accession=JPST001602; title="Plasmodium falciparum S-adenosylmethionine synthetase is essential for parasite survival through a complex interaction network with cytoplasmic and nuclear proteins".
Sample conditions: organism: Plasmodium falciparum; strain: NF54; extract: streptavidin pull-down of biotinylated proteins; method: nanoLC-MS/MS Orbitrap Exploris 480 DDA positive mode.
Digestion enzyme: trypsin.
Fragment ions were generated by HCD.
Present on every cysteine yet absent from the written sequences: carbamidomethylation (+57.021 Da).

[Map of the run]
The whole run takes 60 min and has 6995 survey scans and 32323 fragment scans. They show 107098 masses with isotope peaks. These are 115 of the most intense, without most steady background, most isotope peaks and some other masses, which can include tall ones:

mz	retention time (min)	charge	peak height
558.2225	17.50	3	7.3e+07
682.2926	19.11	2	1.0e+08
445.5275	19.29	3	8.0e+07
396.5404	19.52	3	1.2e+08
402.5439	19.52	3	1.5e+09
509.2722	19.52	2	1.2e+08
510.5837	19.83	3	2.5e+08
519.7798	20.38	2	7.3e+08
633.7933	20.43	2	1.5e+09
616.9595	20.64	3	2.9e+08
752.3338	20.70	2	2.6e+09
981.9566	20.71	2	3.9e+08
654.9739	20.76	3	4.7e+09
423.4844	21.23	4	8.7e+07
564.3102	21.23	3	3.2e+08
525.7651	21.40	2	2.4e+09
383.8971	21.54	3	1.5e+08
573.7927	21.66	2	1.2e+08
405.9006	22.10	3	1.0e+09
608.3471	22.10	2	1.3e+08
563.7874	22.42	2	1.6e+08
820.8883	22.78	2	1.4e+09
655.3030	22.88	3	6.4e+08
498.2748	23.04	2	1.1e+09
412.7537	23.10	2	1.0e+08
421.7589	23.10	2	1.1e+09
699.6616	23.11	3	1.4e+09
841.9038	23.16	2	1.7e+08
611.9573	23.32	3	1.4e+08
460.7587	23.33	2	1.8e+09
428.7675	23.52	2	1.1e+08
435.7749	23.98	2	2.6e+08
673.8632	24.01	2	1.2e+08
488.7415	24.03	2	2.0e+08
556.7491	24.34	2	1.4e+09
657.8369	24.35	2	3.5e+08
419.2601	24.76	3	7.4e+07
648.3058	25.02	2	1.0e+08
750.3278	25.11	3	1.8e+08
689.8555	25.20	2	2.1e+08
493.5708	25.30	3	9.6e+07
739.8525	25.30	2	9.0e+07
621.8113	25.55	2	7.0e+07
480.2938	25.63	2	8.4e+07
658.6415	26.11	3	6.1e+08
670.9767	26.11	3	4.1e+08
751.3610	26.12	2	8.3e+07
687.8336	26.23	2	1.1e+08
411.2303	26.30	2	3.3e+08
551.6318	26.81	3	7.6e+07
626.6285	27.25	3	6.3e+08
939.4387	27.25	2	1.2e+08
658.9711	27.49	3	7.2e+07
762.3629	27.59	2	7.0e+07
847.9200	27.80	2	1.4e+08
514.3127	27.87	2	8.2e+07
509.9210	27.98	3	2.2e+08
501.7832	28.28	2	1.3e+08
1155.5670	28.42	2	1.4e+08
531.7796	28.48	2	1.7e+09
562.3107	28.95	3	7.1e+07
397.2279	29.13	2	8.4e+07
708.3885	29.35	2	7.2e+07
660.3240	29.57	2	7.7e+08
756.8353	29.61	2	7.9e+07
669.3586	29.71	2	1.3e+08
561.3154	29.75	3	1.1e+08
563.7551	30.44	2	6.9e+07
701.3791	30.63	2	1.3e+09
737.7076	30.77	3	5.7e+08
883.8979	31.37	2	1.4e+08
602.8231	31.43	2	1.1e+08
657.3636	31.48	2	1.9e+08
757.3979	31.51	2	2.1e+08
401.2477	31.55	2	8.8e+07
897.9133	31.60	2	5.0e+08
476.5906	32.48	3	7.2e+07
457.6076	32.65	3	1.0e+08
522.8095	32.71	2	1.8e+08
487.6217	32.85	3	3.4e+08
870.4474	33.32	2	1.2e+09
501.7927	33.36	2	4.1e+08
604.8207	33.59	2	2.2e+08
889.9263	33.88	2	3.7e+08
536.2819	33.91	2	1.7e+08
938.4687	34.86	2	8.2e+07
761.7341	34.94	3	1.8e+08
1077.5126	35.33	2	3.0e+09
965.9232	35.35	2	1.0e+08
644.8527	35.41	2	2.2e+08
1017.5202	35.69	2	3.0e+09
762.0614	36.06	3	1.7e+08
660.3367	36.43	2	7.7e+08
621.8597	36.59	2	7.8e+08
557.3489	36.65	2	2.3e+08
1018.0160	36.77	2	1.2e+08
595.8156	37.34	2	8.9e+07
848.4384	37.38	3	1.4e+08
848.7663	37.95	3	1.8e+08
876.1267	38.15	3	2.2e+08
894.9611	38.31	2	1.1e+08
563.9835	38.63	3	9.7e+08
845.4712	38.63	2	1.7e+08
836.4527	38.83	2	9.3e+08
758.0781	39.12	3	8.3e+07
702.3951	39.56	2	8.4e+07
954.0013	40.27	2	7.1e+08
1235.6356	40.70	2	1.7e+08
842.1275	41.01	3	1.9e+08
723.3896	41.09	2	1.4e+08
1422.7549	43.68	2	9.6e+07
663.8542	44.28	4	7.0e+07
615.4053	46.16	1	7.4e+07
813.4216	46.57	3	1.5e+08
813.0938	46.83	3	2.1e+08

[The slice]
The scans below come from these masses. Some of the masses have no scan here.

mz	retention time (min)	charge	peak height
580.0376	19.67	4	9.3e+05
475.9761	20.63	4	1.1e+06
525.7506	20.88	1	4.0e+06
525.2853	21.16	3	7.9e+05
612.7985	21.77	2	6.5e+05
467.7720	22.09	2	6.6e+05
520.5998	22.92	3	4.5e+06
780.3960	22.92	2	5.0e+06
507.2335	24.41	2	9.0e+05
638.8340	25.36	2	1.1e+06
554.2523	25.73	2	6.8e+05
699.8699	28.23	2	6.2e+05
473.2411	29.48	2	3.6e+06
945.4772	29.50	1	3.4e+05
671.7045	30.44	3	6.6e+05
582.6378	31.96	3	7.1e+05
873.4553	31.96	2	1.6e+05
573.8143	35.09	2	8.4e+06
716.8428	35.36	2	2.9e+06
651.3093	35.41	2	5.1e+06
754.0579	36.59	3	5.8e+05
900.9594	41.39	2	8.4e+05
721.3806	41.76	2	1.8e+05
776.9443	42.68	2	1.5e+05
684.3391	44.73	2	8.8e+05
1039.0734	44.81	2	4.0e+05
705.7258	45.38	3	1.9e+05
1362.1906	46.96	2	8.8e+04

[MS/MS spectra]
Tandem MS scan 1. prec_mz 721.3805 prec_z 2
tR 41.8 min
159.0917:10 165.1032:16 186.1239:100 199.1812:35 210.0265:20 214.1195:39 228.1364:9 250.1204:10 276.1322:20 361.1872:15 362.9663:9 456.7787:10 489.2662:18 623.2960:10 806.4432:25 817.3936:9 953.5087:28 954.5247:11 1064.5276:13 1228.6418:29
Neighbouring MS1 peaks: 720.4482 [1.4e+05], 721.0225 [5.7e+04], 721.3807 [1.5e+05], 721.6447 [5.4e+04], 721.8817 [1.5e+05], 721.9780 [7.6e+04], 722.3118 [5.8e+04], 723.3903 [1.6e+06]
Best hit: NVFQFFGLNVEK (confidence 0.90)
Peak identities:
186.1239,a2
214.1195,b2
228.1364,internal LN
276.1322,internal FQ
361.1872,b3
489.2662,y4
806.4432,y7
953.5087,y8
1064.5276,y9-NH3
1228.6418,y10

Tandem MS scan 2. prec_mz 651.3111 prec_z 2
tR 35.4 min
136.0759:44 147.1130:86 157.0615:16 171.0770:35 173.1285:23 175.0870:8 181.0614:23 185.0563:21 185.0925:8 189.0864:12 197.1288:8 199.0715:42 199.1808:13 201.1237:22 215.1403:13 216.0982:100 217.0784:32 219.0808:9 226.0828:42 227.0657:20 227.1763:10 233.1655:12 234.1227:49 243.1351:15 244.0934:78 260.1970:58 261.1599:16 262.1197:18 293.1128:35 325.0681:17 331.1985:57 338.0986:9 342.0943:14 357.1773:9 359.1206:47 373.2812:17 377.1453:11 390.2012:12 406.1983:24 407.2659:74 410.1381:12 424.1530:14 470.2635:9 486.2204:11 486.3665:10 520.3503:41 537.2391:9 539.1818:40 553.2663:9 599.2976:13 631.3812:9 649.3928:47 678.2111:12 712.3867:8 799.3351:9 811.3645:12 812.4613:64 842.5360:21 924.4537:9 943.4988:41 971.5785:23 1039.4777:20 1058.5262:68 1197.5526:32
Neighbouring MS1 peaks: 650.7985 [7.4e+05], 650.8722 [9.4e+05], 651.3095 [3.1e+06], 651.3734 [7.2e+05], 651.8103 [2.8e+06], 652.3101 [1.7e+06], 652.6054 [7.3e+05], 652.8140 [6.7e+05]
Best hit: NEDMYEIFLK (confidence 0.99)
Peak identities:
136.0759,imm Y
147.1130,y1
215.1403,internal EI-CO
216.0982,a2
226.0828,b2-H2O
227.0657,b2-NH3
233.1655,internal IF-CO
243.1351,internal EI
244.0934,b2
260.1970,y2
261.1599,internal IF
293.1128,internal YE
342.0943,b3-NH3
359.1206,b3
390.2012,internal EIF
406.1983,internal YEI
407.2659,y3
410.1381,internal DMY
424.1530,internal MYE
520.3503,y4
537.2391,internal MYEI
539.1818,internal EDMY
553.2663,internal YEIF
631.3812,y5-H2O
649.3928,y5
812.4613,y6
943.4988,y7
1058.5262,y8

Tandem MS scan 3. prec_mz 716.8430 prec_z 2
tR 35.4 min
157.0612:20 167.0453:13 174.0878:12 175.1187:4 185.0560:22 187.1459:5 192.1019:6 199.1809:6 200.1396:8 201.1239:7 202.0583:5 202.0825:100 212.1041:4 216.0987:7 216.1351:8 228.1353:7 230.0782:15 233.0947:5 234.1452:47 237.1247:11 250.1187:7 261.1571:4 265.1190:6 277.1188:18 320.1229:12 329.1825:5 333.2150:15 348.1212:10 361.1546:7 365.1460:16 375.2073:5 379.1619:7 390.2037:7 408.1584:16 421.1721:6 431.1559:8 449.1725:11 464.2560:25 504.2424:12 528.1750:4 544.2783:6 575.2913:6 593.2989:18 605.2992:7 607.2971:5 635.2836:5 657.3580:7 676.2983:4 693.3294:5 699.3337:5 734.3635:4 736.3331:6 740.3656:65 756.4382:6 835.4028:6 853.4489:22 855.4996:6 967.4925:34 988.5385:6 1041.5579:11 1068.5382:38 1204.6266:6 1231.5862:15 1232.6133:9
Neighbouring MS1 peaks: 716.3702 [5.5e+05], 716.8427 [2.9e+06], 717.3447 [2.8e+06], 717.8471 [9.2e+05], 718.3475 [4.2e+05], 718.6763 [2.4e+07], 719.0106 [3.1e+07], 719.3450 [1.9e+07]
Best hit: SNYTNIFEMVSK (confidence 0.99)
Peak identities:
174.0878,a2
185.0560,b2-NH3
200.1396,internal NI-CO
202.0825,b2
216.0987,internal TN
216.1351,y2-H2O
228.1353,internal NI
234.1452,y2
237.1247,internal YT-CO
265.1190,internal YT
277.1188,internal FE
329.1825,internal TNI
333.2150,y3
348.1212,b3-NH3
365.1460,b3
379.1619,internal NYT
390.2037,internal IFE
408.1584,internal FEM
449.1725,b4-NH3
464.2560,y4
504.2424,internal NIFE
575.2913,y5-H2O
593.2989,y5
607.2971,y10-H2O++
676.2983,b6-NH3
693.3294,b6
740.3656,y6
853.4489,y7
967.4925,y8
1068.5382,y9

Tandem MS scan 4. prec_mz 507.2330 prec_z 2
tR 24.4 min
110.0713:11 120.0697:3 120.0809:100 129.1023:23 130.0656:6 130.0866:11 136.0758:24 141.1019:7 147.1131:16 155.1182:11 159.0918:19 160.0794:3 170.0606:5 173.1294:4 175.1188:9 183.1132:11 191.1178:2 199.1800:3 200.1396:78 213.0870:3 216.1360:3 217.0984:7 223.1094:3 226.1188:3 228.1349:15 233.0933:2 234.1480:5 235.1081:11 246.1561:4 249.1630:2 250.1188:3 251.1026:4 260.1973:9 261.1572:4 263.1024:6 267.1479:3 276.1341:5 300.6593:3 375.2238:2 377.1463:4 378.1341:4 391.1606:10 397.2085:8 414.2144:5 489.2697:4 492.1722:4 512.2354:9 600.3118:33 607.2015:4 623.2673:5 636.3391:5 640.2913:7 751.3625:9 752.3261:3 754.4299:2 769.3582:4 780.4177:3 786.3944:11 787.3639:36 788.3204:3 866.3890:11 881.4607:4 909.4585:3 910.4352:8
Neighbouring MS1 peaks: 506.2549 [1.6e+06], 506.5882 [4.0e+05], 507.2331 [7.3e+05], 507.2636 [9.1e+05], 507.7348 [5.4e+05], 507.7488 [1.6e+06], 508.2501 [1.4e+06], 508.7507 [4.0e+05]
Best hit: FDDFNDIK (confidence 0.99)
Peak identities:
120.0809,imm F
129.1023,y1-H2O
130.0866,y1-NH3
147.1131,y1
235.1081,a2
260.1973,y2
263.1024,b2
375.2238,y3
377.1463,internal DFN
378.1341,b3
489.2697,y4
492.1722,internal DDFN
636.3391,y5
751.3625,y6
866.3890,y7

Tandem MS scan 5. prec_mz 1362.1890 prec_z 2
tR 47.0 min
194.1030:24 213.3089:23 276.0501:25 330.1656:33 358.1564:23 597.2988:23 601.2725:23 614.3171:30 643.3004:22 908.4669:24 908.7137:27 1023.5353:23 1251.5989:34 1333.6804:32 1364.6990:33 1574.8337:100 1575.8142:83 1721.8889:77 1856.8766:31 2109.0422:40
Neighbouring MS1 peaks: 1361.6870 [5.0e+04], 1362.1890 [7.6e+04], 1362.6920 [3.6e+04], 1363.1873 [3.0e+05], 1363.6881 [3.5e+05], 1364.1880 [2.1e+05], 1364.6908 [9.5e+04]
Best hit: SEIANVCNIFPIIEVQYEIDLDK as its M+1 isotope (confidence 0.90)
Peak identities:
330.1656,b3
597.2988,b6-NH3
614.3171,b6
1251.5989,y10
1364.6990,y11
1574.8337,y13
1721.8889,y14
2109.0422,y17

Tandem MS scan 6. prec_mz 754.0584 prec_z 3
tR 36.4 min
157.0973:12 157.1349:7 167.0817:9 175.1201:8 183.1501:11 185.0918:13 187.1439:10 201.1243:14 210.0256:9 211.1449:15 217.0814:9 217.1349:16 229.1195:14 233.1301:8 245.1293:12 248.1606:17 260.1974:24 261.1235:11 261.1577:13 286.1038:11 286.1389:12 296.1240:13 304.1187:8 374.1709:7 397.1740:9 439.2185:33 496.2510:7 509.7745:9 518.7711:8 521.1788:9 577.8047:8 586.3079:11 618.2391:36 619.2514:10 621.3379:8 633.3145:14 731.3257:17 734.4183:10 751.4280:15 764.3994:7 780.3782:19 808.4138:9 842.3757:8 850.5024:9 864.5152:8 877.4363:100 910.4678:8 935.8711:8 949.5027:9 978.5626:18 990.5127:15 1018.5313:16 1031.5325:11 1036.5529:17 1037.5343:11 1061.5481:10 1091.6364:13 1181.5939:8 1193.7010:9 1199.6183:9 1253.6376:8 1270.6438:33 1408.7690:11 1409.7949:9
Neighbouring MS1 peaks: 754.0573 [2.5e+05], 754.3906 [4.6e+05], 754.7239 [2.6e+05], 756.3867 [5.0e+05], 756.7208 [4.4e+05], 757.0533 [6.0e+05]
Best hit: IDGVVHITNSYALPFEEDIK (confidence 0.99)
Peak identities:
157.0973,internal GV
183.1501,internal LP-CO
201.1243,a2
211.1449,internal LP
217.1349,internal PF-CO
229.1195,b2
245.1293,internal PF
260.1974,y2
286.1389,b3
374.1709,internal PFE
439.2185,y7++
509.7745,b10-H2O++
518.7711,b10++
618.2391,internal PFEED
621.3379,b6
633.3145,y5
731.3257,internal PFEEDI
734.4183,b7
780.3782,y6
877.4363,y7
949.5027,b9
990.5127,y8
1018.5313,b10-H2O
1036.5529,b10
1061.5481,y9
1181.5939,b11-H2O
1199.6183,b11
1253.6376,b12-NH3
1270.6438,b12

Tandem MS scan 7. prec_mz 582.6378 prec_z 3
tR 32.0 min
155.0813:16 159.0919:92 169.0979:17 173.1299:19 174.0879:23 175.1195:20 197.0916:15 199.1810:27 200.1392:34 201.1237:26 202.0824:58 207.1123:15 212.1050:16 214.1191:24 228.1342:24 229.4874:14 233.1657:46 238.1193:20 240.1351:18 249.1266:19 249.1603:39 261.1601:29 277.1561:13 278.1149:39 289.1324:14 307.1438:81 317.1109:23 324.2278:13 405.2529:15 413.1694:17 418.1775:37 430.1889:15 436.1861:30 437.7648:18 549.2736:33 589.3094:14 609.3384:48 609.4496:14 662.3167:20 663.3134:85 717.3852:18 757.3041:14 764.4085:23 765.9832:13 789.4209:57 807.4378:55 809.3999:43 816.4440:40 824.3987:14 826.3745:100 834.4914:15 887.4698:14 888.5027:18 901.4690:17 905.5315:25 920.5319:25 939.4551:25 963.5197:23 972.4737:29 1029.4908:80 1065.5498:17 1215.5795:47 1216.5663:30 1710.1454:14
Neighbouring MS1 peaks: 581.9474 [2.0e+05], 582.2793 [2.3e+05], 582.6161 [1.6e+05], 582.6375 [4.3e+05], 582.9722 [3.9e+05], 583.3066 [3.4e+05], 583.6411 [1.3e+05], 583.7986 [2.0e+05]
Best hit: KYIFGPTIYNLECK (confidence 0.99)
Peak identities:
289.1324,y2-H2O
307.1438,y2
405.2529,b3
418.1775,y3-H2O
436.1861,y3
549.2736,y4
609.3384,b5
662.3167,y11-H2O++
663.3134,y5
789.4209,b7-H2O
807.4378,b7
809.3999,y13++
826.3745,y6
920.5319,b8
939.4551,y7

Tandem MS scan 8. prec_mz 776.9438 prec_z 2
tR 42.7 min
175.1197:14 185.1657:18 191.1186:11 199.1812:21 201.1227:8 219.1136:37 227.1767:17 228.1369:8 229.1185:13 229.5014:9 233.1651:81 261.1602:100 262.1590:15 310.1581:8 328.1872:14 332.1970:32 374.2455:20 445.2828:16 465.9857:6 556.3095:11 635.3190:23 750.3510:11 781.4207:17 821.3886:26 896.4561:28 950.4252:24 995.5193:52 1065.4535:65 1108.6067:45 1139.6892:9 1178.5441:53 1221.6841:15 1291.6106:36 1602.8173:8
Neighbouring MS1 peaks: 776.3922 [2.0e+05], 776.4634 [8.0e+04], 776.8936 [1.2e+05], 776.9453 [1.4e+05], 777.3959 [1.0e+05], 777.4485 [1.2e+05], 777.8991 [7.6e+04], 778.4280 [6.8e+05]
Best hit: FALLIVDSATALYR (confidence 0.99)
Peak identities:
175.1197,y1
191.1186,a2
219.1136,b2
328.1872,internal IVD
332.1970,b3
445.2828,b4
781.4207,y7
896.4561,y8
995.5193,y9
1108.6067,y10
1221.6841,y11
Probable second peptide in the scan: LFILDEADEMLSR, charge 2, m/z 776.39; its peaks: b2 261.1602, b3 374.2455, y5 635.3190, y6 750.3510, y7 821.3886, y8 950.4252, y9 1065.4535, y10 1178.5441

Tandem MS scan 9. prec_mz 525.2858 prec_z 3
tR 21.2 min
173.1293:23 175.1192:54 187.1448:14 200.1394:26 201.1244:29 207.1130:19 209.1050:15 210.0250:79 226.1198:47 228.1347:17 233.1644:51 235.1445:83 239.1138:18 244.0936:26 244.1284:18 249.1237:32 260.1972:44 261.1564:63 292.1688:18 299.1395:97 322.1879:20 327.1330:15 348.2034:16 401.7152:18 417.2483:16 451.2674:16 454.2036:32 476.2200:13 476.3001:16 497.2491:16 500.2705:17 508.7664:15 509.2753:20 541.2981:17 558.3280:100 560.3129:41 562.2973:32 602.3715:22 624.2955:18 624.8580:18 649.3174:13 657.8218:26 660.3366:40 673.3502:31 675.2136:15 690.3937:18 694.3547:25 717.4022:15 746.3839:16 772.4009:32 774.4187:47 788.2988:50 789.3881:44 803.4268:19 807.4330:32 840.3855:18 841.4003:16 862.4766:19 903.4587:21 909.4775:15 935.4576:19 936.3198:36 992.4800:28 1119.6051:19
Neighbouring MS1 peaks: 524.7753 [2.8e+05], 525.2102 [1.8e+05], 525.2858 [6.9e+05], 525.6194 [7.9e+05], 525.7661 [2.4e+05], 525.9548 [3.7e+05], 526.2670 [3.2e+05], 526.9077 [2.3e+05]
Best hit: YYKPLHVDPSINK (confidence 0.99)
Peak identities:
244.1284,y2-NH3
261.1564,y2
299.1395,a2
327.1330,b2
348.2034,internal PLH
401.7152,b6++
476.3001,internal KPLH
508.7664,b8++
541.2981,y5-NH3
558.3280,y5
560.3129,y10++
562.2973,internal PLHVD
673.3502,y6
909.4775,y8
1119.6051,y10

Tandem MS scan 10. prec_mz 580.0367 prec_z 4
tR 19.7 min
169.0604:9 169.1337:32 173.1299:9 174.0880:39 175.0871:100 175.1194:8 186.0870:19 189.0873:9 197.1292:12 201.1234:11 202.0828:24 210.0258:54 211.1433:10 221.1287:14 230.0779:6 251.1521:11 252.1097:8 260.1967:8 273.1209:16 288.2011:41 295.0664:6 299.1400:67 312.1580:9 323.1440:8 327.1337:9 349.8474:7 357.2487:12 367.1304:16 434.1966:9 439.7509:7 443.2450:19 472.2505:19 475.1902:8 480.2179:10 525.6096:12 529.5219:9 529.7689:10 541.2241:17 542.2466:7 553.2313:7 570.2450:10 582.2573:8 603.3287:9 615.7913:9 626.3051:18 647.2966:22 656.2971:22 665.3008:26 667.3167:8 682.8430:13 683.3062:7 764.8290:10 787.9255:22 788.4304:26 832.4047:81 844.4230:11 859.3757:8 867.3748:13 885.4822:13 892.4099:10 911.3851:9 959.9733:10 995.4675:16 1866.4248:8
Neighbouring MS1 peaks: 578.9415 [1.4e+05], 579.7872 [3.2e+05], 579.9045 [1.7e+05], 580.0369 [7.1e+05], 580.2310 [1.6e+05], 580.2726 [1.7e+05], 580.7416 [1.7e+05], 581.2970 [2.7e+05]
Best hit: NSPVDNDPIIHNDPTSKPNNK as its M+1 isotope (confidence 0.90)
Peak identities:
174.0880,a2
202.0828,b2
299.1400,b3
312.1580,internal PVD
327.1337,internal NDP
443.2450,y8++
472.2505,y4
525.6096,y14+++
529.5219,y19++++
529.7689,y19++++ M+1
541.2241,internal PVDND
626.3051,y11++
682.8430,y12++
787.9255,y14++
788.4304,y7
885.4822,y8
959.9733,y17++

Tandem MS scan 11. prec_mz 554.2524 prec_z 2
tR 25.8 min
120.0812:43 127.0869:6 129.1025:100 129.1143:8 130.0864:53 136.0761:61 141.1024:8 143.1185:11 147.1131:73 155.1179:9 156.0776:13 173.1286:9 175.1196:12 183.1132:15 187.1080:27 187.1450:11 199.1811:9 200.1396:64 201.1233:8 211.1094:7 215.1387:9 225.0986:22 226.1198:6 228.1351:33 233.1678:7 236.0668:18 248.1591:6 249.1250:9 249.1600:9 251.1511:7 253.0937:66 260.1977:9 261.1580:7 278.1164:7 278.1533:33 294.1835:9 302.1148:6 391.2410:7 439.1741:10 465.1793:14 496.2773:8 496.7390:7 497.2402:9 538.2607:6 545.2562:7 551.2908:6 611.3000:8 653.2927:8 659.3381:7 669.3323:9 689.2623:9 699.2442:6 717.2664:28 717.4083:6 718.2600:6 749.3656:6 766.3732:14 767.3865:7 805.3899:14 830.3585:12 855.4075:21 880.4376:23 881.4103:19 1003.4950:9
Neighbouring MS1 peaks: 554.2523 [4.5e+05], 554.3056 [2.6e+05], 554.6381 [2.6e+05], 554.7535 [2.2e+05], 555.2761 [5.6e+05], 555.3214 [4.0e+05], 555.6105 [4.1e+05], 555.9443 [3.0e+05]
Best hit: DHWDYIMK (confidence 0.99)
Peak identities:
129.1025,y1-H2O
130.0864,y1-NH3
136.0761,imm Y
147.1131,y1
225.0986,a2
253.0937,b2
278.1533,y2
391.2410,y3
439.1741,b3
465.1793,internal WDY
496.7390,y7++
669.3323,y5
699.2442,b5-H2O
717.2664,b5
830.3585,b6
855.4075,y6

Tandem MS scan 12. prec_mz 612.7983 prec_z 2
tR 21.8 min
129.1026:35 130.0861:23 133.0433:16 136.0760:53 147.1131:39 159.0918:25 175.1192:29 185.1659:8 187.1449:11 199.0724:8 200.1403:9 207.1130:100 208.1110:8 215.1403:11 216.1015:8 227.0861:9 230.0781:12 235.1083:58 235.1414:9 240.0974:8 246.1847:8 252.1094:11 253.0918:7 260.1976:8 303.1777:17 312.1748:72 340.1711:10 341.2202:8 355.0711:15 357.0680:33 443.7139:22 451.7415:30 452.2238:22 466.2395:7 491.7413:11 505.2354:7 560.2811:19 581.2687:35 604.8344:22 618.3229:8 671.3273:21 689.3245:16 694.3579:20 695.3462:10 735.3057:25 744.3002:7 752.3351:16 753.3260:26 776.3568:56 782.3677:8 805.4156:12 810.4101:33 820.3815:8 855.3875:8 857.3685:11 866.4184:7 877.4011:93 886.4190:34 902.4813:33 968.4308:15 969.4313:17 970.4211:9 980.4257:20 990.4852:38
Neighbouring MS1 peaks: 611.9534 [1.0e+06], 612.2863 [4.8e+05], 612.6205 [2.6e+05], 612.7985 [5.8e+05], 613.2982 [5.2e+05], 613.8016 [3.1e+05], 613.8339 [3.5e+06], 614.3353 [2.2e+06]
Best hit: SFLTSENAAER (confidence 0.99)
Peak identities:
175.1192,y1
207.1130,a2
235.1083,b2
560.2811,y5
689.3245,y6
776.3568,y7
877.4011,y8
990.4852,y9
Probable second peptide in the scan: TNIHDNGINCLEYNR, charge 3, m/z 611.62; its peaks: y3 452.2238, b4 466.2395, b5 581.2687, y5 694.3579, b7 752.3351, y7 968.4308

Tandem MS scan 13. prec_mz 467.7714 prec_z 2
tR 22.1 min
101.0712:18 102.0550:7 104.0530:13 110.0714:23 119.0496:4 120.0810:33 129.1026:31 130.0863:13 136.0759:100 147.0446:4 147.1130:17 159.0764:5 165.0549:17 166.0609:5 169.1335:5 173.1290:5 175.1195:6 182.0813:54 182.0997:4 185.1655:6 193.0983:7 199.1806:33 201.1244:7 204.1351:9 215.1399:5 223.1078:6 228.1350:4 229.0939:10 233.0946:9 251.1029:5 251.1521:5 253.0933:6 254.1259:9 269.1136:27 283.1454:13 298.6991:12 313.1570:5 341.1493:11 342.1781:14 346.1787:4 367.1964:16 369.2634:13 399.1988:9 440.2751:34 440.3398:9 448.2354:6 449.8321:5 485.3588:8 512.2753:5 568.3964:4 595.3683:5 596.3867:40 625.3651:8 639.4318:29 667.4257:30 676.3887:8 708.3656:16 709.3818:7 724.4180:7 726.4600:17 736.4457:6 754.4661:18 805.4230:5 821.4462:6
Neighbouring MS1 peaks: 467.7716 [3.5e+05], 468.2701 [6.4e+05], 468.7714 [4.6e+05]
Best hit: LINNIYGK (confidence 0.98)
Peak identities:
129.1026,y1-H2O
130.0863,y1-NH3
136.0759,imm Y
147.1130,y1
199.1806,a2
204.1351,y2
342.1781,internal INN
346.1787,y6-NH3++
367.1964,y3
708.3656,y6
821.4462,y7

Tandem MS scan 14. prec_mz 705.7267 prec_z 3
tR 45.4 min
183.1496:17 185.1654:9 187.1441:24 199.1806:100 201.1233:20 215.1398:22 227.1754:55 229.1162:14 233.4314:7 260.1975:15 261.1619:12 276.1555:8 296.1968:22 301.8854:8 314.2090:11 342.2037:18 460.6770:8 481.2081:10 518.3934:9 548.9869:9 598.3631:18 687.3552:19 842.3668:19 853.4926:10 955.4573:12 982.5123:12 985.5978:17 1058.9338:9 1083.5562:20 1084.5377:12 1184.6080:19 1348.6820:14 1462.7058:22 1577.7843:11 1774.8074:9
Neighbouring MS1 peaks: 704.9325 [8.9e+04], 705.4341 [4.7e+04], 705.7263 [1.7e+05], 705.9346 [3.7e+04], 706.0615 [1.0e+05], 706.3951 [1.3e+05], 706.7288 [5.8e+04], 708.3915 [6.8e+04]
Best hit: IIVTLLDYTTEDVEHILK (confidence 0.90)
Peak identities:
187.1441,y3++
199.1806,a2
201.1233,internal VT
215.1398,internal TL
227.1754,b2
229.1162,internal LD
260.1975,y2
296.1968,internal IVT-H2O
314.2090,internal IVT
342.2037,internal LLD
853.4926,y7
982.5123,y8
1083.5562,y9
1184.6080,y10
1462.7058,y12

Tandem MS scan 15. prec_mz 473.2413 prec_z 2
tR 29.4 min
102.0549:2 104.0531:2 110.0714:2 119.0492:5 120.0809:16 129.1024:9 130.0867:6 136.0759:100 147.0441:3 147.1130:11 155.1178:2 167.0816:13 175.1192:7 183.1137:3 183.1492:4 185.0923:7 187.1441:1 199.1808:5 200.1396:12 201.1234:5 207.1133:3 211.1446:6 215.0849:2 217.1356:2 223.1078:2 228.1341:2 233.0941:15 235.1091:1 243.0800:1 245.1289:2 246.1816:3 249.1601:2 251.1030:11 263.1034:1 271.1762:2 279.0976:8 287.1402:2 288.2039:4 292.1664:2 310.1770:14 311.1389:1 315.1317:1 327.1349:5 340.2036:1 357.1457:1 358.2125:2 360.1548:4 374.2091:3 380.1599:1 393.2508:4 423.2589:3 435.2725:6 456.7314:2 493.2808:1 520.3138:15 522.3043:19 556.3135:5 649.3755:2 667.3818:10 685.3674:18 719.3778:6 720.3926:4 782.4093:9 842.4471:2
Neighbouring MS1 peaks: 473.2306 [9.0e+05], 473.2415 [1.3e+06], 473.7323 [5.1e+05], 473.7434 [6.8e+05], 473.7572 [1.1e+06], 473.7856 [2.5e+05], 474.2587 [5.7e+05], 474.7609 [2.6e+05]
Best hit: YDFPLYK (confidence 0.99)
Peak identities:
120.0809,imm F
129.1024,y1-H2O
130.0867,y1-NH3
136.0759,imm Y
147.1130,y1
183.1492,internal PL-CO
211.1446,internal PL
217.1356,internal FP-CO
235.1091,internal DF-CO
245.1289,internal FP
251.1030,a2
263.1034,internal DF
279.0976,b2
292.1664,y2-H2O
310.1770,y2
358.2125,internal FPL
360.1548,internal DFP
374.2091,internal PLY
423.2589,y3
520.3138,y4
667.3818,y5
782.4093,y6

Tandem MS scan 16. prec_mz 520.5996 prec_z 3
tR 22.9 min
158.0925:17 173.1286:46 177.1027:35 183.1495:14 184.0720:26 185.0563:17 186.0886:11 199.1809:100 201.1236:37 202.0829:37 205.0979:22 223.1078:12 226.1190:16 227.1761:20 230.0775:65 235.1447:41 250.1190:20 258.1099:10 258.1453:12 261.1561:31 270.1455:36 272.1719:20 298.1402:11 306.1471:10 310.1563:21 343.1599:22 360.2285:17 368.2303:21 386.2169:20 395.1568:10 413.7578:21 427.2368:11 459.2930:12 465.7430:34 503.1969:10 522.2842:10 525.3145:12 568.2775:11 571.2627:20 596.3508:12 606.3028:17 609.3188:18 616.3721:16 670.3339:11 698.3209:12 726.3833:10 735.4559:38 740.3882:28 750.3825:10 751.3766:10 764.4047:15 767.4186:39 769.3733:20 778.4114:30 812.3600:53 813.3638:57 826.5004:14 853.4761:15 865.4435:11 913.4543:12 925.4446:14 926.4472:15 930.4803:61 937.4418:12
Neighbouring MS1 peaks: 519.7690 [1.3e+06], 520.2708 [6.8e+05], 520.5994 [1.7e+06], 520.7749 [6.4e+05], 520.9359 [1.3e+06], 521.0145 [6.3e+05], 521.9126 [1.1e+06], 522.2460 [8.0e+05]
Best hit: NDLSSIYGNHVVNK (confidence 0.99)
Peak identities:
202.0829,a2
230.0775,b2
261.1561,y2
343.1599,b3
360.2285,y3
459.2930,y4
465.7430,y8++
522.2842,y9++
596.3508,y5
609.3188,y11++
750.3825,y7-NH3
767.4186,y7
913.4543,y8-NH3
930.4803,y8

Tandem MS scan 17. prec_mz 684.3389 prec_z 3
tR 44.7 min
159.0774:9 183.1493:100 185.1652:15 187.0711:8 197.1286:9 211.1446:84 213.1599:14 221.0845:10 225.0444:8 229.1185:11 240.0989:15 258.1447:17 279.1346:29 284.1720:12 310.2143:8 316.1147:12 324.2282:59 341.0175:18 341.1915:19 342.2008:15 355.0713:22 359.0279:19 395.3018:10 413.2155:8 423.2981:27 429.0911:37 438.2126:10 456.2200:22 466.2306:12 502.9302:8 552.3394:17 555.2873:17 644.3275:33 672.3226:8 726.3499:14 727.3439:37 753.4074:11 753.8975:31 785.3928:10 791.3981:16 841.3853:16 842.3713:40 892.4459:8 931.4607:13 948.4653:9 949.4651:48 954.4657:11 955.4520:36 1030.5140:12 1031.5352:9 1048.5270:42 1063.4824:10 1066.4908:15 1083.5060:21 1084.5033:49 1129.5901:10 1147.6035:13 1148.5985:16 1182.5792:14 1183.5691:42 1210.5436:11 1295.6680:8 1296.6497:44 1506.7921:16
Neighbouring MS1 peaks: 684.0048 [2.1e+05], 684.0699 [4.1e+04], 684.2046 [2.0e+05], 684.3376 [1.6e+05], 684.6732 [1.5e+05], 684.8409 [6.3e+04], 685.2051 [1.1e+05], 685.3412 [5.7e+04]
Best hit: EQLVQELFDYLCVHEK as its M+1 isotope (confidence 0.75)
Peak identities:
240.0989,b2-H2O
258.1447,y2-H2O
413.2155,y3
672.3226,y5
785.3928,y6
948.4653,y7
949.4651,y7 M+1
1063.4824,y8
1210.5436,y9

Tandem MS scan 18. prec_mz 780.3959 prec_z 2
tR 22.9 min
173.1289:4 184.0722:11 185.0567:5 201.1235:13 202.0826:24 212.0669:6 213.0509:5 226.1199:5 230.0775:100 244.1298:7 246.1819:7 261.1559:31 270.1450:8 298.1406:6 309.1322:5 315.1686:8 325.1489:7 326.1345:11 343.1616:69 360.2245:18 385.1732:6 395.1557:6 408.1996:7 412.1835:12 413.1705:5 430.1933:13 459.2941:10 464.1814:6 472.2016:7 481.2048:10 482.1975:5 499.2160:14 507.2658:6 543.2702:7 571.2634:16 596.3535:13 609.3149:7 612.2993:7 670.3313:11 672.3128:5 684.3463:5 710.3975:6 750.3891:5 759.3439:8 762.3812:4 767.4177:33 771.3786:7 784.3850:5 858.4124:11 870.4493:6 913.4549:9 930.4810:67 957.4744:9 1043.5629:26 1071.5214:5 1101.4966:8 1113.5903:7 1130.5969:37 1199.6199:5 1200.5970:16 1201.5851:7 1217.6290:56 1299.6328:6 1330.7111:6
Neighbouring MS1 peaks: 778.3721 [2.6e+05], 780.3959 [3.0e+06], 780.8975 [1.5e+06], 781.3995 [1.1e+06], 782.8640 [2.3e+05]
The same neutral mass as scan 16, in a different charge state and at about the same time. The peaks in common include scan 16's b3, y2, y3, y4, y5, y7, y8 and y11++.
Best hit: NDLSSIYGNHVVNK (confidence 0.99)
Peak identities:
173.1289,internal LS-CO
201.1235,internal LS
202.0826,a2
212.0669,b2-H2O
213.0509,b2-NH3
230.0775,b2
244.1298,y2-NH3
261.1559,y2
309.1322,internal GNH
315.1686,a3
325.1489,b3-H2O
326.1345,b3-NH3
343.1616,b3
360.2245,y3
408.1996,internal GNHV
412.1835,b4-H2O
413.1705,b4-NH3
430.1933,b4
459.2941,y4
499.2160,b5-H2O
596.3535,y5
609.3149,y11++
612.2993,b6-H2O
710.3975,y6
750.3891,y7-NH3
767.4177,y7
913.4549,y8-NH3
930.4810,y8
1043.5629,y9
1101.4966,b10
1130.5969,y10
1199.6199,y11-H2O
1200.5970,y11-NH3
1217.6290,y11
1299.6328,b12
1330.7111,y12

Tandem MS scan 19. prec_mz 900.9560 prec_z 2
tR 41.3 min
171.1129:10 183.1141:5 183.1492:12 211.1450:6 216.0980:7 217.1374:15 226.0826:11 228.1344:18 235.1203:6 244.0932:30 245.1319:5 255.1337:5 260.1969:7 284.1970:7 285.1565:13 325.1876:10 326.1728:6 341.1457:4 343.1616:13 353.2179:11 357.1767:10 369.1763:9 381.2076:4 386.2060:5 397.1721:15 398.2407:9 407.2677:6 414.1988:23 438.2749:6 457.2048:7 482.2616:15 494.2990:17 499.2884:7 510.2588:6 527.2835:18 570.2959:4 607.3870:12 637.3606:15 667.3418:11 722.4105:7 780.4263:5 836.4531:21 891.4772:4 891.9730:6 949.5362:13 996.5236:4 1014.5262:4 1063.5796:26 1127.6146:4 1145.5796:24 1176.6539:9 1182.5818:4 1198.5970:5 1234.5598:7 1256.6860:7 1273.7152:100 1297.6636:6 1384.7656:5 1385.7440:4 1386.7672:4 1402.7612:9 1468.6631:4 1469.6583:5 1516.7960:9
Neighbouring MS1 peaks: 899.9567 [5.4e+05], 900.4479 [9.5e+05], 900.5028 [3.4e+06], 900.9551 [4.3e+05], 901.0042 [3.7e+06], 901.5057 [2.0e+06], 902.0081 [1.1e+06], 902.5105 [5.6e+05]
Best hit: none found
A peptide near this m/z would explain some peaks: LGINEPININDISFIK, charge 2, m/z 900.50; its peaks: b2 171.1129, y2 260.1969, b3 284.1970, b4 398.2407, y3 407.2677, y4 494.2990, b5 527.2835, y6 722.4105, y7 836.4531, y8 949.5362, y9 1063.5796, y11 1273.7152, y12 1402.7612, y13 1516.7960

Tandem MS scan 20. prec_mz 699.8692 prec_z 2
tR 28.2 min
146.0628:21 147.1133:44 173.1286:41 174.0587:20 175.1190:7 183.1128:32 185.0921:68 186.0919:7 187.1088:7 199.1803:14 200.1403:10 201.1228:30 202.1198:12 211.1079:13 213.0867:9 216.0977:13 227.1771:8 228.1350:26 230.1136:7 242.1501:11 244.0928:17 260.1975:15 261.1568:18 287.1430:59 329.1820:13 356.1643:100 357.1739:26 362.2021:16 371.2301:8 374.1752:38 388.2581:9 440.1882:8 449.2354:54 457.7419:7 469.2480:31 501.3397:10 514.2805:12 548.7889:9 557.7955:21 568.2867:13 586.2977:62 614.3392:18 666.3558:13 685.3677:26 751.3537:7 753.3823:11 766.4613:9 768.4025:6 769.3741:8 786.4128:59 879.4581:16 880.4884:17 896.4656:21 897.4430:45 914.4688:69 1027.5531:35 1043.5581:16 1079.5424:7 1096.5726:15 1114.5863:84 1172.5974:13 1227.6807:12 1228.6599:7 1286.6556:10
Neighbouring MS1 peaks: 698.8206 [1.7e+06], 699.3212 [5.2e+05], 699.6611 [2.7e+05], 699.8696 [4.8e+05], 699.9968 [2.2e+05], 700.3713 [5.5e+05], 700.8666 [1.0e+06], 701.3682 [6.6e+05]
Best hit: INEYNTYIQLK (confidence 0.98)
Peak identities:
147.1133,y1
200.1403,a2
211.1079,b2-NH3
228.1350,b2
260.1975,y2
329.1820,a3
357.1739,b3
371.2301,y3-NH3
388.2581,y3
501.3397,y4
586.2977,y9++

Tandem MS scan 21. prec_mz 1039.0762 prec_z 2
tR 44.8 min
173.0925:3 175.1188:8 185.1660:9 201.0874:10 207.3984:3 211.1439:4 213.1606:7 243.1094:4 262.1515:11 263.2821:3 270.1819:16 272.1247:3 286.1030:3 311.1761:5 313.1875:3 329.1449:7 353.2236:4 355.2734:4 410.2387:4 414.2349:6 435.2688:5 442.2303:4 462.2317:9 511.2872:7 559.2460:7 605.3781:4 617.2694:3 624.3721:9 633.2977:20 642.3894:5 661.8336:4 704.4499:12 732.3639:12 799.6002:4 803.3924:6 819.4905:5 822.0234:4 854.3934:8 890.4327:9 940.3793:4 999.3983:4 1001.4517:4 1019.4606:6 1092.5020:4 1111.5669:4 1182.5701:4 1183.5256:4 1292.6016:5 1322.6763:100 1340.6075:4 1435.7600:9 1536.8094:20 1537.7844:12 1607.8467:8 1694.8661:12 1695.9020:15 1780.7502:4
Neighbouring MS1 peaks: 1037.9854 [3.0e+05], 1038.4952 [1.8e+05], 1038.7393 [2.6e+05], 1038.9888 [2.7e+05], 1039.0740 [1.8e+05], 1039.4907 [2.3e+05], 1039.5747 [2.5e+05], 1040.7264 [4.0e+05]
Best hit: LVGLSATLPNYEDVGIFLR (confidence 0.99)
Peak identities:
173.0925,internal AT
175.1188,y1
185.1660,a2
211.1439,internal LP
213.1606,b2
270.1819,b3
272.1247,internal DVG
435.2688,y3
605.3781,y5
624.3721,b7-H2O
642.3894,b7
661.8336,y11++
704.4499,y6
1111.5669,y9
1322.6763,y11
1435.7600,y12
1536.8094,y13
1607.8467,y14
1694.8661,y15

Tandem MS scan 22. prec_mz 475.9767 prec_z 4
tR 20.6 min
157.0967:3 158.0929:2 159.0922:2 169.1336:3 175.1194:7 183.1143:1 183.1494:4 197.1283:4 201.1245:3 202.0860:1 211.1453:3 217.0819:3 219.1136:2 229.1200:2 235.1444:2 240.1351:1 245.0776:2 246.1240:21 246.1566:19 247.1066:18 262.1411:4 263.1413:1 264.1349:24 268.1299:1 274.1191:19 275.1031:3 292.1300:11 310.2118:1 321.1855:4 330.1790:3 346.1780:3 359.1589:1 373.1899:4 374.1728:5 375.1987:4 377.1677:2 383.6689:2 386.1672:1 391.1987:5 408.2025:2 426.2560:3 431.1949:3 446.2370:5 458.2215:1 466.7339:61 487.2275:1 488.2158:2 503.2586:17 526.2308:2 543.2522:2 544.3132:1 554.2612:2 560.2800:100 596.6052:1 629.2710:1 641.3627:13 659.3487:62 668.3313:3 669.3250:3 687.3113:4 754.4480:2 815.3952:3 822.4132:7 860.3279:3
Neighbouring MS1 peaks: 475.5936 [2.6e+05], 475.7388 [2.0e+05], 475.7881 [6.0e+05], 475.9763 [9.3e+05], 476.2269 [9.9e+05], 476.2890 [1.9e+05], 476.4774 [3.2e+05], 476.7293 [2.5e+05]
Best hit: LDEEKNEDIFYKDDK (confidence 0.90)
Peak identities:
201.1245,a2
229.1200,b2
262.1411,y2
359.1589,y3-H2O
377.1677,y3
408.2025,y6++
596.6052,y14+++
668.3313,y5
815.3952,y6
Probable second peptide in the scan: VPLPPTAQK, charge 2, m/z 475.79; its peaks: b2 197.1283, b3 310.2118, y5 544.3132, y6 641.3627, y7 754.4480

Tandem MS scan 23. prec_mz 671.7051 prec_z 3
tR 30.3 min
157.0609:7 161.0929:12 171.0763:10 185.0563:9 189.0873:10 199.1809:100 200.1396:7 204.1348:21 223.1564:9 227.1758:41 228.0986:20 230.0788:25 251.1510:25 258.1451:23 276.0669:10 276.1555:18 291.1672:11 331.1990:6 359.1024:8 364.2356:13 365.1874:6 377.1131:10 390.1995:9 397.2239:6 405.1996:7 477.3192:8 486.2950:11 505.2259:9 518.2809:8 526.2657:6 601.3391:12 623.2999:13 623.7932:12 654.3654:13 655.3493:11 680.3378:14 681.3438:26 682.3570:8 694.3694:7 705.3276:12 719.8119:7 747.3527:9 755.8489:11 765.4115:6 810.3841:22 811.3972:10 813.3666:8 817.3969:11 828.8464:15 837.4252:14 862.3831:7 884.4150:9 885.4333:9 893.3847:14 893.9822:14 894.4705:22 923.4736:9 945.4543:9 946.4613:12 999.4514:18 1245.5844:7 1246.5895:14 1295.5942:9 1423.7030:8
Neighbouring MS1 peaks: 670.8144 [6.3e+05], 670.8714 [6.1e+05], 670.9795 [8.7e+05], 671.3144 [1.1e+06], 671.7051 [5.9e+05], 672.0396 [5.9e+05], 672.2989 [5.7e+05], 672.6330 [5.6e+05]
Best hit: IILHLKEDQLEYLEEK (confidence 0.99)
Peak identities:
199.1809,a2
227.1758,b2
258.1451,y2-H2O
276.1555,y2
364.2356,internal ILH
405.1996,y3
477.3192,b4
518.2809,y4
526.2657,y8++
681.3438,y5
810.3841,y6
837.4252,y13++
893.9822,y14++
923.4736,y7
1295.5942,y10
1423.7030,y11
Probable second peptide in the scan: IICDTYGGWGAHGGGAFSGK, charge 3, m/z 670.98; its peaks: y2 204.1348, y3 291.1672, y8 680.3378, y9 817.3969, y11 945.4543, y14 1245.5844

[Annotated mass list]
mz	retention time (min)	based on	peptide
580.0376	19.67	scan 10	NSPVDNDPIIHNDPTSKPNNK as its M+1 isotope
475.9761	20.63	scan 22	LDEEKNEDIFYKDDK
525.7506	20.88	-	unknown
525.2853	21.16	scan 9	YYKPLHVDPSINK
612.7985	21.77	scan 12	SFLTSENAAER
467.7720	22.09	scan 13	LINNIYGK
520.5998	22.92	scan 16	NDLSSIYGNHVVNK
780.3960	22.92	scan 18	NDLSSIYGNHVVNK
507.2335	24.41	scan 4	FDDFNDIK
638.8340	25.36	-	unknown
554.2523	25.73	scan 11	DHWDYIMK
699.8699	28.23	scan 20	INEYNTYIQLK
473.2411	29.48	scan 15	YDFPLYK
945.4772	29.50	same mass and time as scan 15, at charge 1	YDFPLYK
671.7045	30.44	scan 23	IILHLKEDQLEYLEEK
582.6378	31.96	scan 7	KYIFGPTIYNLECK
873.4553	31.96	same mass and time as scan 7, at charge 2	KYIFGPTIYNLECK
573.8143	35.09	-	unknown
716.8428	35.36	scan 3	SNYTNIFEMVSK
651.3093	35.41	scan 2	NEDMYEIFLK
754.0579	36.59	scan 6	IDGVVHITNSYALPFEEDIK
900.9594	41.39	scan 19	unknown
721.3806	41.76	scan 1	NVFQFFGLNVEK
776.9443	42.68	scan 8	FALLIVDSATALYR
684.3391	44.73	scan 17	EQLVQELFDYLCVHEK as its M+1 isotope (uncertain)
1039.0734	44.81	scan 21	LVGLSATLPNYEDVGIFLR
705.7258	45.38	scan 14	IIVTLLDYTTEDVEHILK
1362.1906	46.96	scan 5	SEIANVCNIFPIIEVQYEIDLDK as its M+1 isotope